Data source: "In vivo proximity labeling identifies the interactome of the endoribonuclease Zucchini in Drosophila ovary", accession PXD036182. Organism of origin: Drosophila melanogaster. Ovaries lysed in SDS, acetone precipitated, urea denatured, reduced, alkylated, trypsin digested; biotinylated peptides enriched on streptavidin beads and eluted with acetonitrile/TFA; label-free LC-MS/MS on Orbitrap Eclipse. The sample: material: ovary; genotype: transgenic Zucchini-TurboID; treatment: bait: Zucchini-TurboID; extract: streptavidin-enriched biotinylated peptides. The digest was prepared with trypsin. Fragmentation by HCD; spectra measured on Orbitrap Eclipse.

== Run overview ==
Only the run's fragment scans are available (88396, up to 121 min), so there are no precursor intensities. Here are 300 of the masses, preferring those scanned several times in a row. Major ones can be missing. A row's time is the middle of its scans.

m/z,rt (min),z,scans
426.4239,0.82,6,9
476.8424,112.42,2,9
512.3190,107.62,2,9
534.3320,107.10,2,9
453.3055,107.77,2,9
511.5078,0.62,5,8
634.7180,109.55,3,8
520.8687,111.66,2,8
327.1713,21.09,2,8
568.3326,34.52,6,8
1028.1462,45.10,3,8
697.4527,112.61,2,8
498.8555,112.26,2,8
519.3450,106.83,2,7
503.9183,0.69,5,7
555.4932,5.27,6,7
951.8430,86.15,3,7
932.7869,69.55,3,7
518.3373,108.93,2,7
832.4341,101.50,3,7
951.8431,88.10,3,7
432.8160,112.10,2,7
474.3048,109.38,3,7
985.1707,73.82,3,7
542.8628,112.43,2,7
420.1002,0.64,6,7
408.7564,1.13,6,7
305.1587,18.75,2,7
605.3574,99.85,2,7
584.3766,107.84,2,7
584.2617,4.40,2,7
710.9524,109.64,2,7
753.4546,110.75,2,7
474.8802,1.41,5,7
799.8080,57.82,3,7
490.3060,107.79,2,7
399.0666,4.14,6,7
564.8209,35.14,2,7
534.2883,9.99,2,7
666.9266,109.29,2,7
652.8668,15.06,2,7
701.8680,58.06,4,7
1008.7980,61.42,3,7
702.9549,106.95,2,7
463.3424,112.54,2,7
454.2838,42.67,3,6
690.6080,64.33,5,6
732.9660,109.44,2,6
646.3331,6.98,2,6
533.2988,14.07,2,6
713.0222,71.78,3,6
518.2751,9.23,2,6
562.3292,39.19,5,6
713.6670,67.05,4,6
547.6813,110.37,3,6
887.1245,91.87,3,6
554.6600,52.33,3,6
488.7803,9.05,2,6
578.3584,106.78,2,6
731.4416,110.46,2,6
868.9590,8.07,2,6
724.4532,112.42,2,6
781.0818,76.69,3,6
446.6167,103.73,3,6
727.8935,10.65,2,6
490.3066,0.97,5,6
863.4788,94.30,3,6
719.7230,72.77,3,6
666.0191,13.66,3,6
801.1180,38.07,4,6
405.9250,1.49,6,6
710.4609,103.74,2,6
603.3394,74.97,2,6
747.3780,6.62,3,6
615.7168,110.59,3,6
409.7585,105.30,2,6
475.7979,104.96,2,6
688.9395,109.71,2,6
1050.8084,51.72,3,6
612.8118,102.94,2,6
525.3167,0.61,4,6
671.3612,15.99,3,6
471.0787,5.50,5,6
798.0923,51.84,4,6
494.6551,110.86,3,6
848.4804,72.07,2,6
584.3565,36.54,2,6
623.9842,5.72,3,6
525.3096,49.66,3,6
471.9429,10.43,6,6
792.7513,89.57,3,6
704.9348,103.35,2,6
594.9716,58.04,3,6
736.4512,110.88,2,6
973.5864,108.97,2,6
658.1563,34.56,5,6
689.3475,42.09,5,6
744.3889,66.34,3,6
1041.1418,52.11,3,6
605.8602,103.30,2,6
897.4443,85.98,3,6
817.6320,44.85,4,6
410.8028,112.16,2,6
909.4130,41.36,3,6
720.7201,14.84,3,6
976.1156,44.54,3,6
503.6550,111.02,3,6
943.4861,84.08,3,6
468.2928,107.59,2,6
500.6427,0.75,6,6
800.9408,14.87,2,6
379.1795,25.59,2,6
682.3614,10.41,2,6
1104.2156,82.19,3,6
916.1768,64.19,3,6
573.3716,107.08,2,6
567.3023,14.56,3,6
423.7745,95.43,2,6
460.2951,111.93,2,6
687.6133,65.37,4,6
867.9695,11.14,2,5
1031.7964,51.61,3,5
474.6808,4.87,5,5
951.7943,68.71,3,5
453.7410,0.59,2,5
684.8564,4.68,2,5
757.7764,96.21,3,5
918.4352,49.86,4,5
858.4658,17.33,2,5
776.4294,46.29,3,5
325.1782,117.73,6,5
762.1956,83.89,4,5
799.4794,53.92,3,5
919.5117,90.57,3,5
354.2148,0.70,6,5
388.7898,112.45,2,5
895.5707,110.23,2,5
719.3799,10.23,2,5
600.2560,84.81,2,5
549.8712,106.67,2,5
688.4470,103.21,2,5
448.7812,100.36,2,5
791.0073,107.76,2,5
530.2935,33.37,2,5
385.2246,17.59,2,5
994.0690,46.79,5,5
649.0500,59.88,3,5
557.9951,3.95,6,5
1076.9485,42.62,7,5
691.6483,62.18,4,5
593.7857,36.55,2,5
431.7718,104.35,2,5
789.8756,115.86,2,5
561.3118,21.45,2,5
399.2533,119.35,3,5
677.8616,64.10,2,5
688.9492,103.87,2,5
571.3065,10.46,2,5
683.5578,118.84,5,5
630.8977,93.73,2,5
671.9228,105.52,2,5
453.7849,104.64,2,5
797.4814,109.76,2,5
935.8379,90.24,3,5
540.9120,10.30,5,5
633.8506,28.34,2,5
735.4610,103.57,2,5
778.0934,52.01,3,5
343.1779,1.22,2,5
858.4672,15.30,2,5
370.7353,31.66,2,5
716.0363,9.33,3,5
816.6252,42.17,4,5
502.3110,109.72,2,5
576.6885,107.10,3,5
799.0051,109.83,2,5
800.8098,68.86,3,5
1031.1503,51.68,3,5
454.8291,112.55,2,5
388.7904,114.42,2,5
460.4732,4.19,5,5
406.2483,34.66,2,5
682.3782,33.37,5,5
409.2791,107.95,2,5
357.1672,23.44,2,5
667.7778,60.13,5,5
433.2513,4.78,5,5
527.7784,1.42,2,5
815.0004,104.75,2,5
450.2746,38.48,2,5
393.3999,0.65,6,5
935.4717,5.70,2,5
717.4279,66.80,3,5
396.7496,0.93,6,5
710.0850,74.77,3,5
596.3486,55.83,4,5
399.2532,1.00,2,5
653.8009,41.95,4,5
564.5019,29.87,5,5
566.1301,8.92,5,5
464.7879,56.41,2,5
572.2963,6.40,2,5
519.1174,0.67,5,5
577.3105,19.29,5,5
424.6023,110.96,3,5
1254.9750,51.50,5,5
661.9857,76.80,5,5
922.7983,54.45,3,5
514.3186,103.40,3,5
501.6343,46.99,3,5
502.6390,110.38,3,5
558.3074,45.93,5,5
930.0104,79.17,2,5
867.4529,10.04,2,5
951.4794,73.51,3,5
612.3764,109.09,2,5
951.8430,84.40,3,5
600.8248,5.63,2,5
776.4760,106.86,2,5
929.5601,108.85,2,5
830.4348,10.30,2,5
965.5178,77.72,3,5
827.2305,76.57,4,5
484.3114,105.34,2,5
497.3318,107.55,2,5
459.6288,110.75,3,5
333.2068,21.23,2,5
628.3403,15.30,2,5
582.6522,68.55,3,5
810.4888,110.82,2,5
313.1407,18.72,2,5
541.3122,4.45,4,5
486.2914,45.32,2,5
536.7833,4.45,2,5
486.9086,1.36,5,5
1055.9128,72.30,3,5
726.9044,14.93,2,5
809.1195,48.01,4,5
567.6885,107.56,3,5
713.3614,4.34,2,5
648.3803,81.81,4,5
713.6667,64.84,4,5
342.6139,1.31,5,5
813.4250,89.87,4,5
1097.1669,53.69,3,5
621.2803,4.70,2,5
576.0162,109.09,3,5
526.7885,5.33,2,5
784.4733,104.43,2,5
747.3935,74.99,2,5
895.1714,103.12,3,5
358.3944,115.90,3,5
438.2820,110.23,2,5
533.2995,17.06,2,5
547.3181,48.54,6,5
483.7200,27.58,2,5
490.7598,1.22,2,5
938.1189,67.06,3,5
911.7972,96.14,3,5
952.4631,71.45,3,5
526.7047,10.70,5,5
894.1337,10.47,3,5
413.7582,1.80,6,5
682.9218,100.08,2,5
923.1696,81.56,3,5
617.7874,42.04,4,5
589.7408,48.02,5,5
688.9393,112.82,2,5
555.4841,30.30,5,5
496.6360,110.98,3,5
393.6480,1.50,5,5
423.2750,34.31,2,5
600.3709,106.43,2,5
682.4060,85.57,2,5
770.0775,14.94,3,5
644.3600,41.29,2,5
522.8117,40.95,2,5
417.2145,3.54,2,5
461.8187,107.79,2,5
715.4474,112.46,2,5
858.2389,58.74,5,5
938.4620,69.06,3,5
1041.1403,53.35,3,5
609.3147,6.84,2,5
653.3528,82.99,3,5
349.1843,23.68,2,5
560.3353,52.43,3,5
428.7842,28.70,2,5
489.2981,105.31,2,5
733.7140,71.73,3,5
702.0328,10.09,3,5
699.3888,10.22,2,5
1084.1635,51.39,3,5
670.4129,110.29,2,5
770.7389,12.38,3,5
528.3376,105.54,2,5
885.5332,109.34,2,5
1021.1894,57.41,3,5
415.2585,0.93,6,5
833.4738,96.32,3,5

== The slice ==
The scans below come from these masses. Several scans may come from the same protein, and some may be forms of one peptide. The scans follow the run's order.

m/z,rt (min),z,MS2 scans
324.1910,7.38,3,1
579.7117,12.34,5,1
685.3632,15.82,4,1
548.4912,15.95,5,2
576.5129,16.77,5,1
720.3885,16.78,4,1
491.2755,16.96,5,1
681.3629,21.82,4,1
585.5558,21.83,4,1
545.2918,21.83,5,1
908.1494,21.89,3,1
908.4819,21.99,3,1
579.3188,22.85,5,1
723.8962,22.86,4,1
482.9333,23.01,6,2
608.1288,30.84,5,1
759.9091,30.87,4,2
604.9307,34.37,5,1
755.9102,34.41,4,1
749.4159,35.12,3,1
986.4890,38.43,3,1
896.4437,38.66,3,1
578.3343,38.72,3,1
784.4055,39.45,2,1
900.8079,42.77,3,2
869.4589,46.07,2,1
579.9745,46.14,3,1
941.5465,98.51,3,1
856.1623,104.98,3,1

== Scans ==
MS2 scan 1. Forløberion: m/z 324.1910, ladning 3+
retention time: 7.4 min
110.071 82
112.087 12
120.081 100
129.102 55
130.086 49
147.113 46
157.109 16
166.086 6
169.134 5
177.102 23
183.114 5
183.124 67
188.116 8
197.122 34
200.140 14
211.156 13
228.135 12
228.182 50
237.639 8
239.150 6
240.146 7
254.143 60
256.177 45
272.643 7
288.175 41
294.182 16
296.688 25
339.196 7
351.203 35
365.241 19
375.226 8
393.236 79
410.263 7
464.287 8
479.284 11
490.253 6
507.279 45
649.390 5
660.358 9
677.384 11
Sequence: RVHNIGFK - near certain
Interpreted peaks: b2-NH3 2+ = 120.08, imm H = 110.07, b3 = 393.24, b4 2+ = 254.14, y1-H2O = 129.10, a2 = 228.18, y1-NH3 = 130.09, y1 = 147.11, b2 = 256.18, b4 = 507.28, y3 = 351.20, b3 2+ = 197.12, a3 = 365.24, y2 = 294.18, int(NI-CO) = 200.14, imm R-NH3 = 112.09, int(NI) = 228.14, b6 = 677.38, a4 = 479.28, b6-NH3 = 660.36, b3-H2O = 375.23, b3-H2O 2+ = 188.12, y4 = 464.29, b6 2+ = 339.20, b2-NH3 = 239.15, b4-NH3 = 490.25, a6 = 649.39

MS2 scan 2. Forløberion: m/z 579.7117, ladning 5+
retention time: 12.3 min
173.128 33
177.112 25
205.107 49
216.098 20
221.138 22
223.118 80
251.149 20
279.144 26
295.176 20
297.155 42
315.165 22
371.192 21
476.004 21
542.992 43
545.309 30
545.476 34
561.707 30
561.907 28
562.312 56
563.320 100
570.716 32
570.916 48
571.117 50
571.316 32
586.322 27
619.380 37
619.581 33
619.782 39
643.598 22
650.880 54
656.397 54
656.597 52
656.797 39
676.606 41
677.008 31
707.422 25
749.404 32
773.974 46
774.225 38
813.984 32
Sequence: RNIRNM(+15.99)SVIAHVDHGKSTLTDSLVSK - toss-up
Interpreted peaks: y7 = 749.40, b10 2+ = 586.32

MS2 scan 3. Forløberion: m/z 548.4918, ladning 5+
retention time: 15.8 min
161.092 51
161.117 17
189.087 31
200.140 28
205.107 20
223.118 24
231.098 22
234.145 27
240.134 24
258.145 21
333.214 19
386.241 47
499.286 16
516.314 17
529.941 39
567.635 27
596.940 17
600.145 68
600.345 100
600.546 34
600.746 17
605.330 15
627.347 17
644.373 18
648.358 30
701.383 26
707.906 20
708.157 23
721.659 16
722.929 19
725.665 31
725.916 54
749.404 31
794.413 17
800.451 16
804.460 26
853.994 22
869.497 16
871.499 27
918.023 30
Sequence: NIRNM(+15.99)SVIAHVDHGKSTLTDSLVSK - toss-up
Interpreted peaks: y7 = 749.40, y6 = 648.36, a2 = 200.14, y2 = 234.15, y3 = 333.21

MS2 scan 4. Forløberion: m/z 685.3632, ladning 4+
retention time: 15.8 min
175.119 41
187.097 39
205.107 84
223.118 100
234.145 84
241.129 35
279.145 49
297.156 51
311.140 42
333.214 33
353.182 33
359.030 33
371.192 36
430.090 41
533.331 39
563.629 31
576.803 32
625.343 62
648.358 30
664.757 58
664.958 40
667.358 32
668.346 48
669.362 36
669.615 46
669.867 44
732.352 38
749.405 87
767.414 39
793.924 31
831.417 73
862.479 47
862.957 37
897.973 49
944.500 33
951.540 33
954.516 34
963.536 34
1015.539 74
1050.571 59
Sequence: NIRNM(+15.99)SVIAHVDHGKSTLTDSLVSK - near certain
Interpreted peaks: y7 = 749.41, y2 = 234.15, b9 = 1015.54, b7 = 831.42, y10 = 1050.57, y17 2+ = 897.97, b6-CH4SO = 668.35, parent-CH4SO 4+ isotope = 669.62, parent-CH4SO 4+ 2nd isotope = 669.87, b7-CH4SO = 767.41, y5 = 533.33, b6 = 732.35, parent-CH4SO 4+ = 669.36, b4-NH3 2+ = 241.13, y9 = 963.54, y18 2+ = 954.52, b8 = 944.50, y3 = 333.21, b9-CH4SO = 951.54, b10 2+ = 576.80, b15 3+ = 563.63, y15 2+ = 793.92, y6 = 648.36

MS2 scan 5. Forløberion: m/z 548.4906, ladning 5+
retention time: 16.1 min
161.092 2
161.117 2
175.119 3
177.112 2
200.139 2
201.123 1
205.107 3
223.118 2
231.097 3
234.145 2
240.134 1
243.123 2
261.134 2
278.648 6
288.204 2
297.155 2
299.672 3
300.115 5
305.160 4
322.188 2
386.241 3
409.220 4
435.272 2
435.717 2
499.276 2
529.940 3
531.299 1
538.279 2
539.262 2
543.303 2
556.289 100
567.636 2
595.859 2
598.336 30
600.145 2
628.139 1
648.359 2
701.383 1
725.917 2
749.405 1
The same neutral mass as scan 4, in a different charge state and at about the same time. The peaks in common include scan 4's y2, y6 and y7.
Sequence: NIRNM(+15.99)SVIAHVDHGKSTLTDSLVSK - toss-up
Interpreted peaks: y6 = 648.36, a2 = 200.14, y2 = 234.15, y7 = 749.41

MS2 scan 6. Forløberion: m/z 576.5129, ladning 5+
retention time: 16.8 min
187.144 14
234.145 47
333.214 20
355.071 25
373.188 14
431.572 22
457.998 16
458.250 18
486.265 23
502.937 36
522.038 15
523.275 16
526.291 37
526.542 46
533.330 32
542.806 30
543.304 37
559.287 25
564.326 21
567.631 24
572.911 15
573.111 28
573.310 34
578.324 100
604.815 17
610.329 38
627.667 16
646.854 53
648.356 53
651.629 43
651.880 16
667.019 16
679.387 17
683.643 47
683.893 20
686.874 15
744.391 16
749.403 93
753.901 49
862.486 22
Against scan 4, the neutral mass is about 140.10 Da heavier. The peaks in common include scan 4's y2, y3, y5, y6 and y7. Shifted by that mass, divided by the ion's charge: that scan's b10 2+ to 646.85 (b11 2+ here), b15 3+ to 610.33 (b16 3+ here).
Sequence: RNIRNMSVIAHVDHGKSTLTDSLVSK - near certain
Interpreted peaks: b10 2+ = 578.32, y7 = 749.40, b11 2+ = 646.85, y6 = 648.36, b13 2+ = 753.90, y2 = 234.15, b16 3+ = 610.33, b9 2+ isotope = 543.30, b13 3+ = 502.94, parent-NH3 5+ isotope = 573.31, y5 = 533.33, b9 2+ = 542.81, parent-NH3 5+ = 573.11, b15 3+ = 567.63, b8 2+ = 486.27, b11 3+ = 431.57, y8 = 862.49, y3 = 333.21, y13 3+ = 458.25, y14 2+ = 744.39, parent-H2O 5+ = 572.91, y13 2+ = 686.87

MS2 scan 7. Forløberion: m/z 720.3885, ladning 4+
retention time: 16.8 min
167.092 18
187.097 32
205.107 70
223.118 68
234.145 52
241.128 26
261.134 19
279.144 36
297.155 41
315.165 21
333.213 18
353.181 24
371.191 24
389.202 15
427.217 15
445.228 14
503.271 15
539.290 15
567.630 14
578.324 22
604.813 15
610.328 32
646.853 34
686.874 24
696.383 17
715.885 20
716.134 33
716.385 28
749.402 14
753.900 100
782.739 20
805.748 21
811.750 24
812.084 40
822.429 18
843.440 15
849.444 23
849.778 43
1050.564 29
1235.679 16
The same neutral mass as scan 6, at another charge and at about the same time. The peaks in common include scan 6's b11 2+, b13 2+, b15 3+, b16 3+, y2, y3, y7 and y13 2+.
Sequence: RNIRNMSVIAHVDHGKSTLTDSLVSK - very likely
Interpreted peaks: b13 2+ = 753.90, y2 = 234.15, b23 3+ isotope = 849.78, b22 3+ isotope = 812.08, b11 2+ = 646.85, parent-NH3 4+ = 716.13, b16 3+ = 610.33, y10 = 1050.56, parent-NH3 4+ isotope = 716.39, y13 2+ = 686.87, b22 3+ = 811.75, b23 3+ = 849.44, b10 2+ = 578.32, parent-H2O 4+ = 715.89, b21 3+ = 782.74, y3 = 333.21, b14 2+ = 822.43, b12 2+ = 696.38, y12 = 1235.68, y7 = 749.40, b15 3+ = 567.63

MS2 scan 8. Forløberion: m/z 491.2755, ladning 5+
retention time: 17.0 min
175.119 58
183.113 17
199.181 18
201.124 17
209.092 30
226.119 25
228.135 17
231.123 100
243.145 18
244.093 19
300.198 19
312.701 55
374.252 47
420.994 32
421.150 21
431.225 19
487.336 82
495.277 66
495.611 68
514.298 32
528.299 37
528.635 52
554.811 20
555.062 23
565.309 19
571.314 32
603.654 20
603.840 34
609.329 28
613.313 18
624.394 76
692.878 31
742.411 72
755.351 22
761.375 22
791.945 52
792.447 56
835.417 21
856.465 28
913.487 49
Sequence: INKSAINEVVTREC(+57.02)TIHLAKR - near certain
Interpreted peaks: y4 = 487.34, y5 = 624.39, y12 2+ = 742.41, y12 3+ isotope = 495.61, y12 3+ = 495.28, y1 = 175.12, y13 2+ isotope = 792.45, y5 2+ = 312.70, y13 2+ = 791.95, y13 3+ isotope = 528.64, y15 2+ = 913.49, y3 = 374.25, y13 3+ = 528.30, y14 3+ = 571.31, b5 = 514.30, y11 2+ = 692.88, y14 2+ = 856.47, y15 3+ = 609.33, int(NE) = 244.09, int(NK) = 243.15, b2 = 228.14, int(VT-H2O) = 183.11, int(VT) = 201.12

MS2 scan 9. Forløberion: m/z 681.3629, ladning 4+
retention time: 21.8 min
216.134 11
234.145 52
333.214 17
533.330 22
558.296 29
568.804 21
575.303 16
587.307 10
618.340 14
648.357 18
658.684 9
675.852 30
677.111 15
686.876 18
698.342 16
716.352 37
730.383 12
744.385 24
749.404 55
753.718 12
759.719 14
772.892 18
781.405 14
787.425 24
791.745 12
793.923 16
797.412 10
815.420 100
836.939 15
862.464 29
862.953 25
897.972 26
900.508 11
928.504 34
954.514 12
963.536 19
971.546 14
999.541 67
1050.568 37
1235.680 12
Relative to scan 4, the neutral mass is about 16.00 Da lighter. The peaks in common include that scan's y5, y6, y7, y9, y10, y15 2+, y17 2+ and y18 2+. Shifted by that mass, divided by the ion's charge: that scan's b6 to 716.35, b7 to 815.42, b8 to 928.50, b9 to 999.54, b10 2+ to 568.80.
Sequence: NIRNMSVIAHVDHGKSTLTDSLVSK - near certain
Interpreted peaks: b7 = 815.42, b9 = 999.54, y7 = 749.40, y2 = 234.15, b6 = 716.35, y10 = 1050.57, b8 = 928.50, b12 2+ = 675.85, b15 3+ = 558.30, y17 2+ = 897.97, b13 2+ = 744.39, a7 = 787.43, y5 = 533.33, b10 2+ = 568.80, y9 = 963.54, y6 = 648.36, y13 2+ = 686.88, b14 2+ = 772.89, y3 = 333.21, y15 2+ = 793.92, b6-H2O = 698.34, y16 3+ = 575.30, b15 2+ = 836.94, parent-NH3 4+ = 677.11, b21 3+ = 759.72, a9 = 971.55, b11 2+ = 618.34, b11 = 1235.68, y18 2+ = 954.51, y2-H2O = 216.13, a8 = 900.51, b22 3+ = 797.41, b16 3+ = 587.31, b18 3+ = 658.68

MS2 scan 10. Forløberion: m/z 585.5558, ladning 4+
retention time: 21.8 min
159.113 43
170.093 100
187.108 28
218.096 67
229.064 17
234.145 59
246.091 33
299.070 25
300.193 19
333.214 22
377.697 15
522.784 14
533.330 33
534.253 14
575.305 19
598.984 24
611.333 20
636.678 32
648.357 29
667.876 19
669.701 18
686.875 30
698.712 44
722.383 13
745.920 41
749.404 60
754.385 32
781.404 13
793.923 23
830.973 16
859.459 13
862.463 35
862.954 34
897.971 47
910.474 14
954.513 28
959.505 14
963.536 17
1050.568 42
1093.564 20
Against scan 9, this peptide measures about 383.23 Da lighter. The peaks in common include scan 9's y7, y9, y10, y13 2+, y15 2+, y16 3+, y17 2+ and y18 2+.
Sequence: NMSVIAHVDHGKSTLTDSLVSK - near certain
Interpreted peaks: a2 = 218.10, y7 = 749.40, y2 = 234.15, y17 2+ = 897.97, y20 3+ = 698.71, int(SV-CO) = 159.11, y10 = 1050.57, b2 = 246.09, y5 = 533.33, y18 3+ = 636.68, y13 2+ = 686.88, y6 = 648.36, y18 2+ = 954.51, int(SV) = 187.11, y17 3+ = 598.98, y15 2+ = 793.92, y3 = 333.21, int(SVI) = 300.19, y16 3+ = 575.31, y19 3+ = 669.70, b2-NH3 = 229.06, y9 = 963.54

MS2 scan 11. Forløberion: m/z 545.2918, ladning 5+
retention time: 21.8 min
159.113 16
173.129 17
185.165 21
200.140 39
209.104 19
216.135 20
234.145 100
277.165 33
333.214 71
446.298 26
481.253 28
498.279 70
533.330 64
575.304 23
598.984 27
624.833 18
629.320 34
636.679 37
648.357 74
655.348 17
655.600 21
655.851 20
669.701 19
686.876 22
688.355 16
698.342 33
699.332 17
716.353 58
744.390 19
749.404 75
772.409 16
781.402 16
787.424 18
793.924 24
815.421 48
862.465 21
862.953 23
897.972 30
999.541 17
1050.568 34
Same neutral mass as scan 9, in a different charge state and at about the same time. Shared peaks include that scan's y5, y6, y7, y10, y13 2+, y15 2+, y16 3+ and y17 2+.
Sequence: NIRNMSVIAHVDHGKSTLTDSLVSK - near certain
Interpreted peaks: y2 = 234.15, y7 = 749.40, y6 = 648.36, y3 = 333.21, b4 = 498.28, y5 = 533.33, b6 = 716.35, b7 = 815.42, a2 = 200.14, y18 3+ = 636.68, b5 = 629.32, y10 = 1050.57, b6-H2O = 698.34, y17 2+ = 897.97, b4-NH3 = 481.25, y17 3+ = 598.98, y4 = 446.30, y15 2+ = 793.92, y16 3+ = 575.30, y13 2+ = 686.88, y2-H2O = 216.14, y19 3+ = 669.70, int(AH) = 209.10, a7 = 787.42, b9 = 999.54, b6-NH3 = 699.33, a6 = 688.36

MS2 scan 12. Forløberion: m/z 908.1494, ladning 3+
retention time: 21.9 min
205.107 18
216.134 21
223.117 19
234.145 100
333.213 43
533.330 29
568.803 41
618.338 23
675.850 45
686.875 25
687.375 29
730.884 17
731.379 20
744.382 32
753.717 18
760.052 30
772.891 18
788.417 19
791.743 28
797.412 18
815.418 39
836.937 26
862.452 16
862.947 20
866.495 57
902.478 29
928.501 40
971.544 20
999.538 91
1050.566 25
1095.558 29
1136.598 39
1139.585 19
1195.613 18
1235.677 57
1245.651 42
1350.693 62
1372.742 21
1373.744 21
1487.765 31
Same neutral mass as scan 11, in a different charge state and at about the same time. Recurring here: that scan's b7, b9, y2, y3, y5, y10 and y13 2+.
Sequence: NIRNMSVIAHVDHGKSTLTDSLVSK - near certain
Interpreted peaks: y2 = 234.15, b9 = 999.54, b12 = 1350.69, b11 = 1235.68, b12 2+ = 675.85, y3 = 333.21, b10 2+ = 568.80, b8 = 928.50, b10 = 1136.60, b7 = 815.42, b13 2+ = 744.38, b13 = 1487.77, parent-NH3 3+ = 902.48, b20 2+ = 1095.56, y13 2+ isotope = 687.38, y5 = 533.33, b15 2+ = 836.94, y13 2+ = 686.88, y10 = 1050.57, b11 2+ = 618.34, y13 isotope = 1373.74, y13 = 1372.74, y2-H2O = 216.13, a9 = 971.54, y16 2+ isotope = 862.95, b14 2+ = 772.89, b7-H2O = 797.41, b22 2+ = 1195.61, y16 2+ = 862.45

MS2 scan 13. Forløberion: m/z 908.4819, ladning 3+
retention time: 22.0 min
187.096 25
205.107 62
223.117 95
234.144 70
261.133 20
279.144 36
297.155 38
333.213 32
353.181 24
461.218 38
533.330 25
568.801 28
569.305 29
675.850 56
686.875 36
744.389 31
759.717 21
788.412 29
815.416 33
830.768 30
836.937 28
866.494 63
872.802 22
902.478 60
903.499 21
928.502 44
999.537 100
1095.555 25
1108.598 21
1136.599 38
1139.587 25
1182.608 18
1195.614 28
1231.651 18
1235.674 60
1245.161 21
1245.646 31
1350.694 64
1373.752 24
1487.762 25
Sequence: NIRNMSVIAHVDHGKSTLTDSLVSK at M+1 - very likely
Interpreted peaks: b9 = 999.54, y2 = 234.14, b12 = 1350.69, b11 = 1235.67, parent-NH3 3+ = 902.48, b12 2+ = 675.85, b8 = 928.50, b10 = 1136.60, y13 2+ = 686.88, b7 = 815.42, y3 = 333.21, b10 2+ isotope = 569.31, b10 2+ = 568.80, b15 2+ = 836.94, b22 2+ = 1195.61, y5 = 533.33, b20 2+ = 1095.56, b13 = 1487.76, a10 = 1108.60

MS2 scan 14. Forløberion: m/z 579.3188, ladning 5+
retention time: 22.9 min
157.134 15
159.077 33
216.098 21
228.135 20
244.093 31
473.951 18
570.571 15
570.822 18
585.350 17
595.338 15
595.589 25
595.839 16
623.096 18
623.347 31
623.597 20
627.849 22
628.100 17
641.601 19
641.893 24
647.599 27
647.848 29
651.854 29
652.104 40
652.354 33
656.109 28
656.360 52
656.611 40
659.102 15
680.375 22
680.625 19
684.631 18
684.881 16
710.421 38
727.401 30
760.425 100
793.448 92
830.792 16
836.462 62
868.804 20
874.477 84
Sequence: SAINEVVTREC(+57.02)TIHLAKRVHNIGFK - very likely
Interpreted peaks: y19 3+ = 760.43, y20 3+ = 793.45, y22 3+ = 874.48, y21 3+ = 836.46, y12 2+ = 710.42, b2 = 159.08, int(NE) = 244.09, y18 3+ = 727.40, y11 2+ = 641.89, int(NE-CO) = 216.10, int(IN) = 228.14, y12 3+ = 473.95, y10 2+ = 585.35

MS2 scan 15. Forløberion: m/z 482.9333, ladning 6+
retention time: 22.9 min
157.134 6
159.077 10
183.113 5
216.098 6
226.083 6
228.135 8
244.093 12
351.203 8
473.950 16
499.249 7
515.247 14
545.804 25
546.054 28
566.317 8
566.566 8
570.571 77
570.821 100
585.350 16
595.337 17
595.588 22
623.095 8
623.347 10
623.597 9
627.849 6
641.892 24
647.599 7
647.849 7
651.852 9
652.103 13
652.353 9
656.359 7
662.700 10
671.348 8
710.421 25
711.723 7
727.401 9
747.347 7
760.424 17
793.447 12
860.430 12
The same neutral mass as scan 14, at another charge and at about the same time. Recurring here: scan 14's b2, y10 2+, y11 2+, y12 2+, y12 3+, y18 3+, y19 3+ and y20 3+.
Sequence: SAINEVVTREC(+57.02)TIHLAKRVHNIGFK - very likely
Interpreted peaks: y12 2+ = 710.42, y11 2+ = 641.89, y19 3+ = 760.42, y12 3+ = 473.95, y10 2+ = 585.35, b5 = 515.25, y20 3+ = 793.45, b2 = 159.08, y18 3+ = 727.40, y3 = 351.20

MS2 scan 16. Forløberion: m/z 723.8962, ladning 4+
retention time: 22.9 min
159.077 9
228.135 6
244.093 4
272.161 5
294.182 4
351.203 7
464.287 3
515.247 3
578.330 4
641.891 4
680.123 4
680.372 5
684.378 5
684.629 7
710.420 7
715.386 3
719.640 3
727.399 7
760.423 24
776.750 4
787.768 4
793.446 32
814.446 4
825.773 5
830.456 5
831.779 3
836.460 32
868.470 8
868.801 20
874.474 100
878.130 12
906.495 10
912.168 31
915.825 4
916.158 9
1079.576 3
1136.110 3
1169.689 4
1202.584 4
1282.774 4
The same neutral mass as scan 15, at another charge and at about the same time. Shared peaks include scan 15's b2, b5, y3, y11 2+, y12 2+, y18 3+, y19 3+ and y20 3+.
Sequence: SAINEVVTREC(+57.02)TIHLAKRVHNIGFK - near certain
Interpreted peaks: y22 3+ = 874.47, y20 3+ = 793.45, y21 3+ = 836.46, y23 3+ = 912.17, y19 3+ = 760.42, b2 = 159.08, b24 3+ = 916.16, y18 3+ = 727.40, y3 = 351.20, y12 2+ = 710.42, y23 4+ isotope = 684.63, int(IN) = 228.14, b3 = 272.16, y23 4+ = 684.38, y11 2+ = 641.89, y10 = 1169.69, int(NE) = 244.09, y11 = 1282.77, y5 = 578.33, y2 = 294.18, y4 = 464.29, parent-NH3 4+ = 719.64, y6 = 715.39, b5 = 515.25

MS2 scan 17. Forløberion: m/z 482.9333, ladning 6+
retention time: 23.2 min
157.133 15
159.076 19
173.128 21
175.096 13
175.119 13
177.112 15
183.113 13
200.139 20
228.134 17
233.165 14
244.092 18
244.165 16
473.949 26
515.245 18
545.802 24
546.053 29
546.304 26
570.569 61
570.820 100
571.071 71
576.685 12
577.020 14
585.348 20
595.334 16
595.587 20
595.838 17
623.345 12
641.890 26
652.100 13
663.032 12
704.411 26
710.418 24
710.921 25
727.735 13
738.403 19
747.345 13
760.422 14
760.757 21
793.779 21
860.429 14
The same precursor as scan 15 and at about the same time. Shared peaks include that scan's b2, b5, y10 2+, y11 2+, y12 2+, y12 3+ and y19 3+.
Sequence: SAINEVVTREC(+57.02)TIHLAKRVHNIGFK - very likely
Interpreted peaks: y11 2+ = 641.89, y12 3+ = 473.95, y12 2+ isotope = 710.92, y12 2+ = 710.42, y19 3+ isotope = 760.76, y10 2+ = 585.35, b2 = 159.08, b5 = 515.25, a3 = 244.17, y19 3+ = 760.42

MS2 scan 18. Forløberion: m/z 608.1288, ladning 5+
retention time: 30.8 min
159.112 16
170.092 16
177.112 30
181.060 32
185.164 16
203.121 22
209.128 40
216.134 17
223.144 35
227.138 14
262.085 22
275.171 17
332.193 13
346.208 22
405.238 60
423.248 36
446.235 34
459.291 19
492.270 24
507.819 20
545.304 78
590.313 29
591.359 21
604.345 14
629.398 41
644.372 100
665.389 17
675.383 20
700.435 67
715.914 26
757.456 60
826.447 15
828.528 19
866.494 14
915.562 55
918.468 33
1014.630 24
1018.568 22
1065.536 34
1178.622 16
Sequence: NM(+15.99)SVIAHVDHGKSTLTDSLVSKAGIIAGAK - very likely
Interpreted peaks: y8 = 700.44, y10 = 915.56, y7 = 629.40, y15 2+ = 715.91, y11 = 1014.63, y4 = 346.21, b2 = 262.09, y11 2+ = 507.82, y5 = 459.29, y9 = 828.53, y3 = 275.17, y14 2+ = 665.39, y18 2+ = 866.49
Probably co-isolated: FKGTVAAEGGFLVVNGQK (3+), giving y3 = 332.19, y4 = 446.24, y5 = 545.30, b6 = 604.35, y6 = 644.37, b7 = 675.38, y7 = 757.46, b10 = 918.47, y10 = 1018.57, b11 = 1065.54, b12 = 1178.62

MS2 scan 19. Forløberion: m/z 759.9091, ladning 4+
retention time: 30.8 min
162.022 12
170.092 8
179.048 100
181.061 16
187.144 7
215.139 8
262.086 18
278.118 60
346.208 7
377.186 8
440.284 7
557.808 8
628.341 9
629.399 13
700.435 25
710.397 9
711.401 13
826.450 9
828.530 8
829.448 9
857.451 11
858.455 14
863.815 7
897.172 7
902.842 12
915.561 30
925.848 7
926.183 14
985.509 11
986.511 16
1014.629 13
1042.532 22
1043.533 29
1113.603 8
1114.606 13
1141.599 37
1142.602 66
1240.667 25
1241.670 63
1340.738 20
The same neutral mass as scan 18, in a different charge state and at about the same time. Recurring here: scan 18's b2, y4, y7, y8, y9, y10 and y11.
Sequence: NM(+15.99)SVIAHVDHGKSTLTDSLVSKAGIIAGAK - very likely
Interpreted peaks: y10 = 915.56, y8 = 700.44, b2 = 262.09, y28 3+ isotope = 926.18, y7 = 629.40, y11 = 1014.63, y9 = 828.53, y4 = 346.21, y28 3+ = 925.85, y26 3+ = 863.82

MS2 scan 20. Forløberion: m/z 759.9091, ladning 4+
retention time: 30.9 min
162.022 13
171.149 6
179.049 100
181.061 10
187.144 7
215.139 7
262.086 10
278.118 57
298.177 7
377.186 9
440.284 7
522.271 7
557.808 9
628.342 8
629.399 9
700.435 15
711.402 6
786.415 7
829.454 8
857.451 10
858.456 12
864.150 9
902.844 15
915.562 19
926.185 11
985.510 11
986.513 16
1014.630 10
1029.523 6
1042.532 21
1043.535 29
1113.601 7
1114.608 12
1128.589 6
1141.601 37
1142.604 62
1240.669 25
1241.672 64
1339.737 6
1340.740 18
The same precursor as scan 19 and at about the same time. Recurring here: that scan's b2, y7, y8, y10 and y11.
Sequence: NM(+15.99)SVIAHVDHGKSTLTDSLVSKAGIIAGAK - toss-up
Interpreted peaks: y10 = 915.56, y8 = 700.44, b2 = 262.09, y11 = 1014.63, y7 = 629.40

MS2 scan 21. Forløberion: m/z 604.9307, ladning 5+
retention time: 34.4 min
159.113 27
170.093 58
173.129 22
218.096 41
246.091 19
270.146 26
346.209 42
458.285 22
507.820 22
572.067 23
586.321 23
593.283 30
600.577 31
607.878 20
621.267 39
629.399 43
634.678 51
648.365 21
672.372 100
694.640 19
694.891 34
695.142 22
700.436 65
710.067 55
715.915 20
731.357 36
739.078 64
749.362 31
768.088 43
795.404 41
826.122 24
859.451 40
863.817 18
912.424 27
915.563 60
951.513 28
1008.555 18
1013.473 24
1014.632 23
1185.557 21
Relative to scan 19, the neutral mass is about 15.99 Da lighter. Recurring here: scan 19's y4, y7, y8, y10, y11 and y26 3+. Moved by the same mass: scan 19's b2 to 246.09.
Sequence: NMSVIAHVDHGKSTLTDSLVSKAGIIAGAK - very likely
Interpreted peaks: y8 = 700.44, y10 = 915.56, y7 = 629.40, y4 = 346.21, a2 = 218.10, y25 3+ = 826.12, y11 = 1014.63, y11 2+ = 507.82, y10 2+ = 458.29, y13 2+ = 607.88, y15 2+ = 715.92, b2 = 246.09, y26 3+ = 863.82
Probably co-isolated: GGSSLLAIKKYITATYKC(+57.02)DAQK (4+), giving b7 = 586.32, y5 = 621.27, y6 = 749.36, y7 = 912.42, y8 = 1013.47, y10 = 1185.56

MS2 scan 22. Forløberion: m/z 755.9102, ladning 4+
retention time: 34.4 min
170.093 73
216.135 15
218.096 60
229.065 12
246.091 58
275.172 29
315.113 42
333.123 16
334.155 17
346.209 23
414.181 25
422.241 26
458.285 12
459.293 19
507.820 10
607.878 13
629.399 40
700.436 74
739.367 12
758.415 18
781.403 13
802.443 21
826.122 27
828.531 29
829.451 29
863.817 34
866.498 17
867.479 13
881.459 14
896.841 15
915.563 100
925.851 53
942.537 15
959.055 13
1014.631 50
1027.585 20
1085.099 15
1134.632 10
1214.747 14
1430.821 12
The same neutral mass as scan 21, at another charge and at about the same time. Shared peaks include scan 21's y8, y10, y10 2+, y11, y11 2+, y13 2+, y25 3+ and y26 3+.
Sequence: NMSVIAHVDHGKSTLTDSLVSKAGIIAGAK - near certain
Interpreted peaks: y10 = 915.56, y8 = 700.44, a2 = 218.10, b2 = 246.09, y28 3+ = 925.85, y11 = 1014.63, b3-H2O = 315.11, y7 = 629.40, y26 3+ = 863.82, y3 = 275.17, y9 = 828.53, y25 3+ = 826.12, b4-H2O = 414.18, y4 = 346.21, y24 3+ = 802.44, y21 2+ = 1027.59, y5 = 459.29, y18 2+ = 866.50, b3 = 333.12, y22 2+ = 1085.10, int(KS) = 216.14, y27 3+ = 896.84, y13 = 1214.75, y13 2+ = 607.88, y20 2+ = 959.06, y15 = 1430.82, b14 2+ = 739.37, y10 2+ = 458.29, b2-NH3 = 229.07, y23 2+ = 1134.63, y11 2+ = 507.82

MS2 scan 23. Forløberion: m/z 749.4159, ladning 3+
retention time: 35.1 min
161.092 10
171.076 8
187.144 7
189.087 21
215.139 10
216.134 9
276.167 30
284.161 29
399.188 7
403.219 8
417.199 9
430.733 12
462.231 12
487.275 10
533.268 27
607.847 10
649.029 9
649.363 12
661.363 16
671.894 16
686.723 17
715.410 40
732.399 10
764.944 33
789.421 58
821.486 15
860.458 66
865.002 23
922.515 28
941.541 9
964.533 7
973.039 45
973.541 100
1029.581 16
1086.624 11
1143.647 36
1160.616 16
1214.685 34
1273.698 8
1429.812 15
Sequence: STLTDSLVSKAGIIAGAKAGETR - near certain
Interpreted peaks: y10 = 973.54, y9 = 860.46, y8 = 789.42, y20 2+ = 973.04, y15 2+ = 715.41, y12 = 1143.65, y13 = 1214.69, y16 2+ = 764.94, y2 = 276.17, b3-H2O = 284.16, y19 2+ = 922.52, y5 = 533.27, y18 2+ = 865.00, b2 = 189.09, y21 3+ = 686.72, y6 = 661.36, y14 2+ = 671.89, b12 = 1160.62, y21 2+ = 1029.58, y15 = 1429.81, y17 2+ = 821.49, y4 = 462.23, y9 2+ = 430.73, y20 3+ isotope = 649.36, y11 = 1086.62, y13 2+ = 607.85, y10 2+ = 487.28, y7 = 732.40, a2 = 161.09, int(TL) = 215.14, int(LTDS) = 417.20, int(SK) = 216.13, y20 3+ = 649.03, b13 = 1273.70, b2-H2O = 171.08, b4 = 403.22, y20-NH3 2+ = 964.53, int(TL-CO) = 187.14

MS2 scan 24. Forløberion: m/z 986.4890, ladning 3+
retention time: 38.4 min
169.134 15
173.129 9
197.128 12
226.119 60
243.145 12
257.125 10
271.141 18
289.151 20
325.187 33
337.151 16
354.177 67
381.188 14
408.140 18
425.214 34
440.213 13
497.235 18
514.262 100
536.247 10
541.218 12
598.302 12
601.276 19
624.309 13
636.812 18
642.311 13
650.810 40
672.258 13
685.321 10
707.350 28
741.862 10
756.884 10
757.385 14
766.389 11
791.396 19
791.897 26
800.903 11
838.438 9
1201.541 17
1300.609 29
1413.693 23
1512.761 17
Sequence: SGVHC(+57.02)MKTTQAVIVSIYEDPVQPQQAA - very likely
Interpreted peaks: y5 = 514.26, int(QPQ) = 354.18, b3-H2O = 226.12, b12 2+ = 650.81, int(PQQA) = 425.21, int(PVQ) = 325.19, b12 = 1300.61, b13 2+ = 707.35, b15-H2O 2+ isotope = 791.90, b13 = 1413.69, y3 = 289.15, b15-H2O 2+ = 791.40, b11 2+ = 601.28, y3-H2O = 271.14, y5-NH3 = 497.24, int(YED) = 408.14, b14 = 1512.76, b11 = 1201.54, int(PV-CO) = 169.13, b4 = 381.19, b14 2+ isotope = 757.39, b6 = 672.26, y6 = 642.31, int(DPVQ) = 440.21, int(PV) = 197.13, b5 = 541.22, b14 2+ = 756.88, int(QQ) = 257.13, y8 = 838.44

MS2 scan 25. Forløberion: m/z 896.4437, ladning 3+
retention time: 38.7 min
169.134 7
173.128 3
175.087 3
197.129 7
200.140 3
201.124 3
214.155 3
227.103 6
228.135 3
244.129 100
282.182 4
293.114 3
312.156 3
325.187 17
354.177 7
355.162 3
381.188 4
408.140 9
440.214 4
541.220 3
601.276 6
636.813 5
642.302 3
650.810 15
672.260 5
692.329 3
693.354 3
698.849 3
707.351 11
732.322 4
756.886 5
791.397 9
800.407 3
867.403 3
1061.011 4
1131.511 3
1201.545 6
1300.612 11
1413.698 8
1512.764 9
Relative to scan 24, this peptide measures about 270.14 Da lighter. Recurring here: that scan's b11, b11 2+, b12, b12 2+, b13, b13 2+, b14 and b14 2+.
Sequence: SGVHC(+57.02)MKTTQAVIVSIYEDPVQPQ - very likely
Interpreted peaks: b3 = 244.13, int(PVQ) = 325.19, b12 2+ = 650.81, b12 = 1300.61, b13 2+ = 707.35, b15-H2O 2+ = 791.40, int(YED) = 408.14, b14 = 1512.76, b13 = 1413.70, int(PV-CO) = 169.13, y3-H2O = 354.18, int(PV) = 197.13, y2-NH3 = 227.10, b11 = 1201.55, b11 2+ = 601.28, b14 2+ = 756.89, b6 = 672.26, int(DPVQ) = 440.21, b4 = 381.19, int(YE) = 293.11, int(VQ-CO) = 200.14, int(SI-CO) = 173.13, b5 = 541.22, y3-NH3 = 355.16, int(DPV) = 312.16, int(VQ) = 228.14, b15 2+ = 800.41, int(SI) = 201.12, b12-NH3 2+ = 642.30

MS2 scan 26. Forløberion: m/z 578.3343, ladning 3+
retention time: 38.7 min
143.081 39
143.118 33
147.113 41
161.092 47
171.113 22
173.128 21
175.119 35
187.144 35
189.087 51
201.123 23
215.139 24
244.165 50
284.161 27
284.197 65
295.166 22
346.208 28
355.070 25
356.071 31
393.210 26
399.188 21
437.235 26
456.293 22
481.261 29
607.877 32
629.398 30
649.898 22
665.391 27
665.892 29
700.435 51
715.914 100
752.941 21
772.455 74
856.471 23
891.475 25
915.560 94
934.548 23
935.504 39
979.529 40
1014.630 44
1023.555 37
Sequence: STLTDSLVSKAGIIAGAK at M+1 - near certain
Interpreted peaks: y15 2+ = 715.91, y10 = 915.56, y16 2+ = 772.46, int(GII) = 284.20, b2 = 189.09, y8 = 700.44, a2 = 161.09, y11 = 1014.63, y1 = 147.11, int(TL-CO) = 187.14, int(GI-CO) = 143.12, y13 2+ = 607.88, y7 = 629.40, y14 2+ isotope = 665.89, y4 = 346.21, y14 2+ = 665.39, b3-H2O = 284.16, int(TL) = 215.14, y2-NH3 = 201.12, int(GI) = 171.11

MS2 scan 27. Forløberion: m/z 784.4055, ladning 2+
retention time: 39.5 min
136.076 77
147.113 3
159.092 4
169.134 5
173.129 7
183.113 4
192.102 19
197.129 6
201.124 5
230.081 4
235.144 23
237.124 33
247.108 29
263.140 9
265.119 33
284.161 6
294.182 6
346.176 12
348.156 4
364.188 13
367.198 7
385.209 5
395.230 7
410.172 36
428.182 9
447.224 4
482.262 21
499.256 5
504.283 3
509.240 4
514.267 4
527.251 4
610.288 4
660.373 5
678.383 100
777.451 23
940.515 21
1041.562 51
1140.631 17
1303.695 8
Sequence: YTYVTYVPVSTFK - near certain
Interpreted peaks: y6 = 678.38, imm Y = 136.08, y9 = 1041.56, b3-H2O = 410.17, b2 = 265.12, a2 = 237.12, b2-H2O = 247.11, y7 = 777.45, int(YV-CO) = 235.14, y8 = 940.52, y4 = 482.26, y10 = 1140.63, int(TYV) = 364.19, int(TYV-H2O) = 346.18, int(YV) = 263.14, b3 = 428.18, y11 = 1303.70, y3 = 395.23, int(VT-CO) = 173.13, int(PVS) = 284.16, y2 = 294.18, int(VP) = 197.13, y6-H2O = 660.37, int(PVST) = 385.21, int(VT) = 201.12, a4 = 499.26, int(VP-CO) = 169.13, b4 = 527.25, b4-H2O = 509.24, int(VT-H2O) = 183.11, b5-H2O = 610.29, y1 = 147.11

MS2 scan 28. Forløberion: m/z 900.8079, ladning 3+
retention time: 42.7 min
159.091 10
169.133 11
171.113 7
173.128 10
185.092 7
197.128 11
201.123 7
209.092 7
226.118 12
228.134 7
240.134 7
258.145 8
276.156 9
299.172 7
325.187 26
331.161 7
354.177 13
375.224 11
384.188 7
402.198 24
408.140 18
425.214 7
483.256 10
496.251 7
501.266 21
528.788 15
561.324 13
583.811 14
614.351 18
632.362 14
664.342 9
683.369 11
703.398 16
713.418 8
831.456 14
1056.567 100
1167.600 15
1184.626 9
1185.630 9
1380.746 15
Sequence: TTQAVIVSIYEDPVQPQQAASVVEK - near certain
Interpreted peaks: y10 = 1056.57, int(PVQ) = 325.19, b4 = 402.20, b5 = 501.27, b6 = 614.35, int(YED) = 408.14, y7 = 703.40, y13 = 1380.75, y11-NH3 = 1167.60, y10 2+ = 528.79, y11-H2O 2+ = 583.81, y8 = 831.46, y6 = 632.36, int(QPQ) = 354.18, y5 = 561.32, int(QP) = 226.12, int(PV-CO) = 169.13, int(PV) = 197.13, y3 = 375.22, int(SI-CO) = 173.13, b5-H2O = 483.26, y22 2+ = 1185.63, y2 = 276.16, y11 = 1184.63, y2-H2O = 258.15, b7 = 713.42, int(QAV) = 299.17, int(SI) = 201.12, b3 = 331.16, int(PQQA) = 425.21, b4-H2O = 384.19, b2-H2O = 185.09, int(PQQAA) = 496.25, int(VQ) = 228.13, int(AV) = 171.11

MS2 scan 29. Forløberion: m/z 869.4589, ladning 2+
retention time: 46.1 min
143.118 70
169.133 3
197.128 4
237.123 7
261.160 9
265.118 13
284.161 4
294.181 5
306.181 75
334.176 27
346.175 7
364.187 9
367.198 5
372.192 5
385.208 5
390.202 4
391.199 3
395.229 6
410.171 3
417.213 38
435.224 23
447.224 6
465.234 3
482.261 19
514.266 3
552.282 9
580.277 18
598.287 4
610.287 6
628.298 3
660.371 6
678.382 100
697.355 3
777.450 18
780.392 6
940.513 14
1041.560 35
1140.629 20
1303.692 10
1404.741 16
Relative to scan 27, the neutral mass is about 170.11 Da heavier. The peaks in common include that scan's y3, y4, y6, y7, y8, y9, y10 and y11. Moved by the same mass: scan 27's b2 to 435.22 (b3 here), b3 to 598.29 (b4 here), b4 to 697.36 (b5 here).
Sequence: (+57.02)-LYTYVTYVPVSTFK - likely
Interpreted peaks: y6 = 678.38, a2 = 306.18, a1 = 143.12, b3-H2O = 417.21, y9 = 1041.56, b2 = 334.18, b3 = 435.22, y10 = 1140.63, y4 = 482.26, y7 = 777.45, b4-H2O = 580.28, y12 = 1404.74, y8 = 940.51, int(YT) = 265.12, y11 = 1303.69, int(TYV) = 364.19, int(YT-CO) = 237.12, int(TYV-H2O) = 346.18, b6-H2O = 780.39, y3 = 395.23, y6-H2O = 660.37, y2 = 294.18, int(PVST) = 385.21, int(PVS) = 284.16, int(VP) = 197.13, b4 = 598.29, int(VP-CO) = 169.13, y4-NH3 = 465.23, b5 = 697.36

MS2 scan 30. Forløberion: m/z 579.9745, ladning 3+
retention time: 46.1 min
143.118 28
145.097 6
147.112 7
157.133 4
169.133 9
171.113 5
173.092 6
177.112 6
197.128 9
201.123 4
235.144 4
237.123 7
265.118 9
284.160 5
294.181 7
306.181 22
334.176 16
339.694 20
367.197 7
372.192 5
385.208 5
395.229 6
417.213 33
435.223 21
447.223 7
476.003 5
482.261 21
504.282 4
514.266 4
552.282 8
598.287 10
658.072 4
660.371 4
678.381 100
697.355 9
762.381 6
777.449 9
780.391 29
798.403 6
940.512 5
Relative to scan 27, the neutral mass is about 170.11 Da heavier. Recurring here: that scan's y1, y2, y3, y4, y6, y7 and y8. Moved by the same mass: scan 27's b2 to 435.22 (b3 here), b3 to 598.29 (b4 here), b4 to 697.36 (b5 here).
Sequence: (+57.02)-LYTYVTYVPVSTFK - very likely
Interpreted peaks: y6 = 678.38, b3-H2O = 417.21, b6-H2O = 780.39, a1 = 143.12, a2 = 306.18, y4 = 482.26, b3 = 435.22, y6 2+ = 339.69, b2 = 334.18, b4 = 598.29, b5 = 697.36, y7 = 777.45, int(VP) = 197.13, int(YT) = 265.12, int(VP-CO) = 169.13, int(YT-CO) = 237.12, y2 = 294.18, y1 = 147.11, y3 = 395.23, b6 = 798.40, int(PVS) = 284.16, y8 = 940.51, b1 = 171.11, int(PVST) = 385.21, y6-H2O = 660.37, int(VT) = 201.12

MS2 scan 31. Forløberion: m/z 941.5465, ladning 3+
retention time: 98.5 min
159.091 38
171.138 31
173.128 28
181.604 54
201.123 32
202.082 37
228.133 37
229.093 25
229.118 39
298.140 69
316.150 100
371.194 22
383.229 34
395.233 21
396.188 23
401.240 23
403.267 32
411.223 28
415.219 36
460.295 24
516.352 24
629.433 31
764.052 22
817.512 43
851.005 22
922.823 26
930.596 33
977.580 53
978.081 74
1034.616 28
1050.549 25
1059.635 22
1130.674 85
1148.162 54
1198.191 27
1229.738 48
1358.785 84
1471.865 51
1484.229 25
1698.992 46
Sequence: LDSIVNNIAALNLLEVAELSTLLKQK - near certain
Interpreted peaks: b3 = 316.15, y10 = 1130.67, y12 = 1358.79, y18 2+ isotope = 978.08, b3-H2O = 298.14, y21 2+ = 1148.16, y18 2+ = 977.58, y13 = 1471.87, y11 = 1229.74, y15 = 1698.99, y7 = 817.51, b2 = 229.12, int(NI) = 228.13, int(DSIV) = 415.22, y8 = 930.60, a2 = 201.12, y3 = 403.27, y5 = 629.43, b4-H2O = 411.22, int(NN) = 229.09, y4 = 516.35, y9 = 1059.64

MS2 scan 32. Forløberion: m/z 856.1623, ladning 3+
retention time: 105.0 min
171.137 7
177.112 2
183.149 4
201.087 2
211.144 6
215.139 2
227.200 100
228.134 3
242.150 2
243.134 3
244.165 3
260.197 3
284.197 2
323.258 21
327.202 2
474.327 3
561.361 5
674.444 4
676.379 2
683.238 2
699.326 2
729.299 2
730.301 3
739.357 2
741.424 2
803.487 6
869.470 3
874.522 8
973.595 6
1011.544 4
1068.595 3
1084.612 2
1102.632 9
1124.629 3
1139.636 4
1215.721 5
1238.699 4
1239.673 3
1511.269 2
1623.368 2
Compared with scan 31, this peptide measures about 256.15 Da lighter. Moved by the same mass: scan 31's y4 to 260.20 (y2 here), y7 to 561.36 (y5 here), y8 to 674.44 (y6 here), y9 to 803.49 (y7 here), y10 to 874.52 (y8 here).
Sequence: LDSIVNNIAALNLLEVAELSTLLK - near certain
Interpreted peaks: y10 = 1102.63, y8 = 874.52, y9 = 973.60, y7 = 803.49, y5 = 561.36, y11 = 1215.72, y6 = 674.44, b10 = 1011.54, b8 = 869.47, b11 = 1124.63, y2 = 260.20, y4 = 474.33, b7-NH3 = 739.36, int(IVN) = 327.20, y10-H2O = 1084.61

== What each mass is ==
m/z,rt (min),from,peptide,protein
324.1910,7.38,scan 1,RVHNIGFK,RpL31
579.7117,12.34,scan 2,RNIRNM(+15.99)SVIAHVDHGKSTLTDSLVSK (uncertain),"eEF2, if the peptide is right"
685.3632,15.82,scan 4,NIRNM(+15.99)SVIAHVDHGKSTLTDSLVSK,eEF2
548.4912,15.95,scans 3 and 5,NIRNM(+15.99)SVIAHVDHGKSTLTDSLVSK (uncertain),"eEF2, if the peptide is right"
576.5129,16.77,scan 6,RNIRNMSVIAHVDHGKSTLTDSLVSK,eEF2
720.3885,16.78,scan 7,RNIRNMSVIAHVDHGKSTLTDSLVSK,eEF2
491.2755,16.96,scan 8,INKSAINEVVTREC(+57.02)TIHLAKR,RpL31
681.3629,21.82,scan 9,NIRNMSVIAHVDHGKSTLTDSLVSK,eEF2
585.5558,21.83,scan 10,NMSVIAHVDHGKSTLTDSLVSK,eEF2
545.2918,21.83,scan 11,NIRNMSVIAHVDHGKSTLTDSLVSK,eEF2
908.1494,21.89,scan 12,NIRNMSVIAHVDHGKSTLTDSLVSK,eEF2
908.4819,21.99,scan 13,NIRNMSVIAHVDHGKSTLTDSLVSK at M+1,eEF2
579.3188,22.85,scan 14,SAINEVVTREC(+57.02)TIHLAKRVHNIGFK,RpL31
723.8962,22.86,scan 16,SAINEVVTREC(+57.02)TIHLAKRVHNIGFK,RpL31
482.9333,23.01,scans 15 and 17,SAINEVVTREC(+57.02)TIHLAKRVHNIGFK,RpL31
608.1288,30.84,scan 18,NM(+15.99)SVIAHVDHGKSTLTDSLVSKAGIIAGAK,eEF2
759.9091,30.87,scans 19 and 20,NM(+15.99)SVIAHVDHGKSTLTDSLVSKAGIIAGAK,eEF2
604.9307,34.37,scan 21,NMSVIAHVDHGKSTLTDSLVSKAGIIAGAK,eEF2
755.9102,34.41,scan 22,NMSVIAHVDHGKSTLTDSLVSKAGIIAGAK,eEF2
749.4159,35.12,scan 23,STLTDSLVSKAGIIAGAKAGETR,eEF2
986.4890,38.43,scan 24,SGVHC(+57.02)MKTTQAVIVSIYEDPVQPQQAA,chic
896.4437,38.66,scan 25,SGVHC(+57.02)MKTTQAVIVSIYEDPVQPQ,chic
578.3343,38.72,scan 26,STLTDSLVSKAGIIAGAK at M+1,eEF2
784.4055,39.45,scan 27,YTYVTYVPVSTFK,RpL31
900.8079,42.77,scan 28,TTQAVIVSIYEDPVQPQQAASVVEK,chic
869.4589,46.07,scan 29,(+57.02)-LYTYVTYVPVSTFK (uncertain),"RpL31, if the peptide is right"
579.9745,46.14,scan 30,(+57.02)-LYTYVTYVPVSTFK,RpL31
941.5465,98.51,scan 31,LDSIVNNIAALNLLEVAELSTLLKQK,mRpL12
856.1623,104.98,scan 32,LDSIVNNIAALNLLEVAELSTLLK,mRpL12

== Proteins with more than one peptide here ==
- Scans 1, 8, 14, 15, 16, 17, 27 and 30: 5 peptides of Large ribosomal subunit protein eL31 (RpL31, Q9V597). These scans cover residues 9-36 and 99-112 of its 124 residues. Scan 29 may belong here too.
- Scans 4, 6, 7, 9, 10, 11, 12, 13, 18, 19, 21, 22, 23 and 26: 6 peptides of Eukaryotic translation elongation factor 2 (eEF2, P13060). These scans cover residues 17-55 of its 844 residues. Scans 2, 3, 5 and 20 may belong here too.
- Scans 24, 25 and 28: 3 peptides of Profilin (chic, P25843). These scans cover residues 85-116 of its 126 residues.
- Scans 31 and 32: 2 peptides of GM03767p (mRpL12, Q9VSR5). These scans cover residues 52-77 of its 182 residues.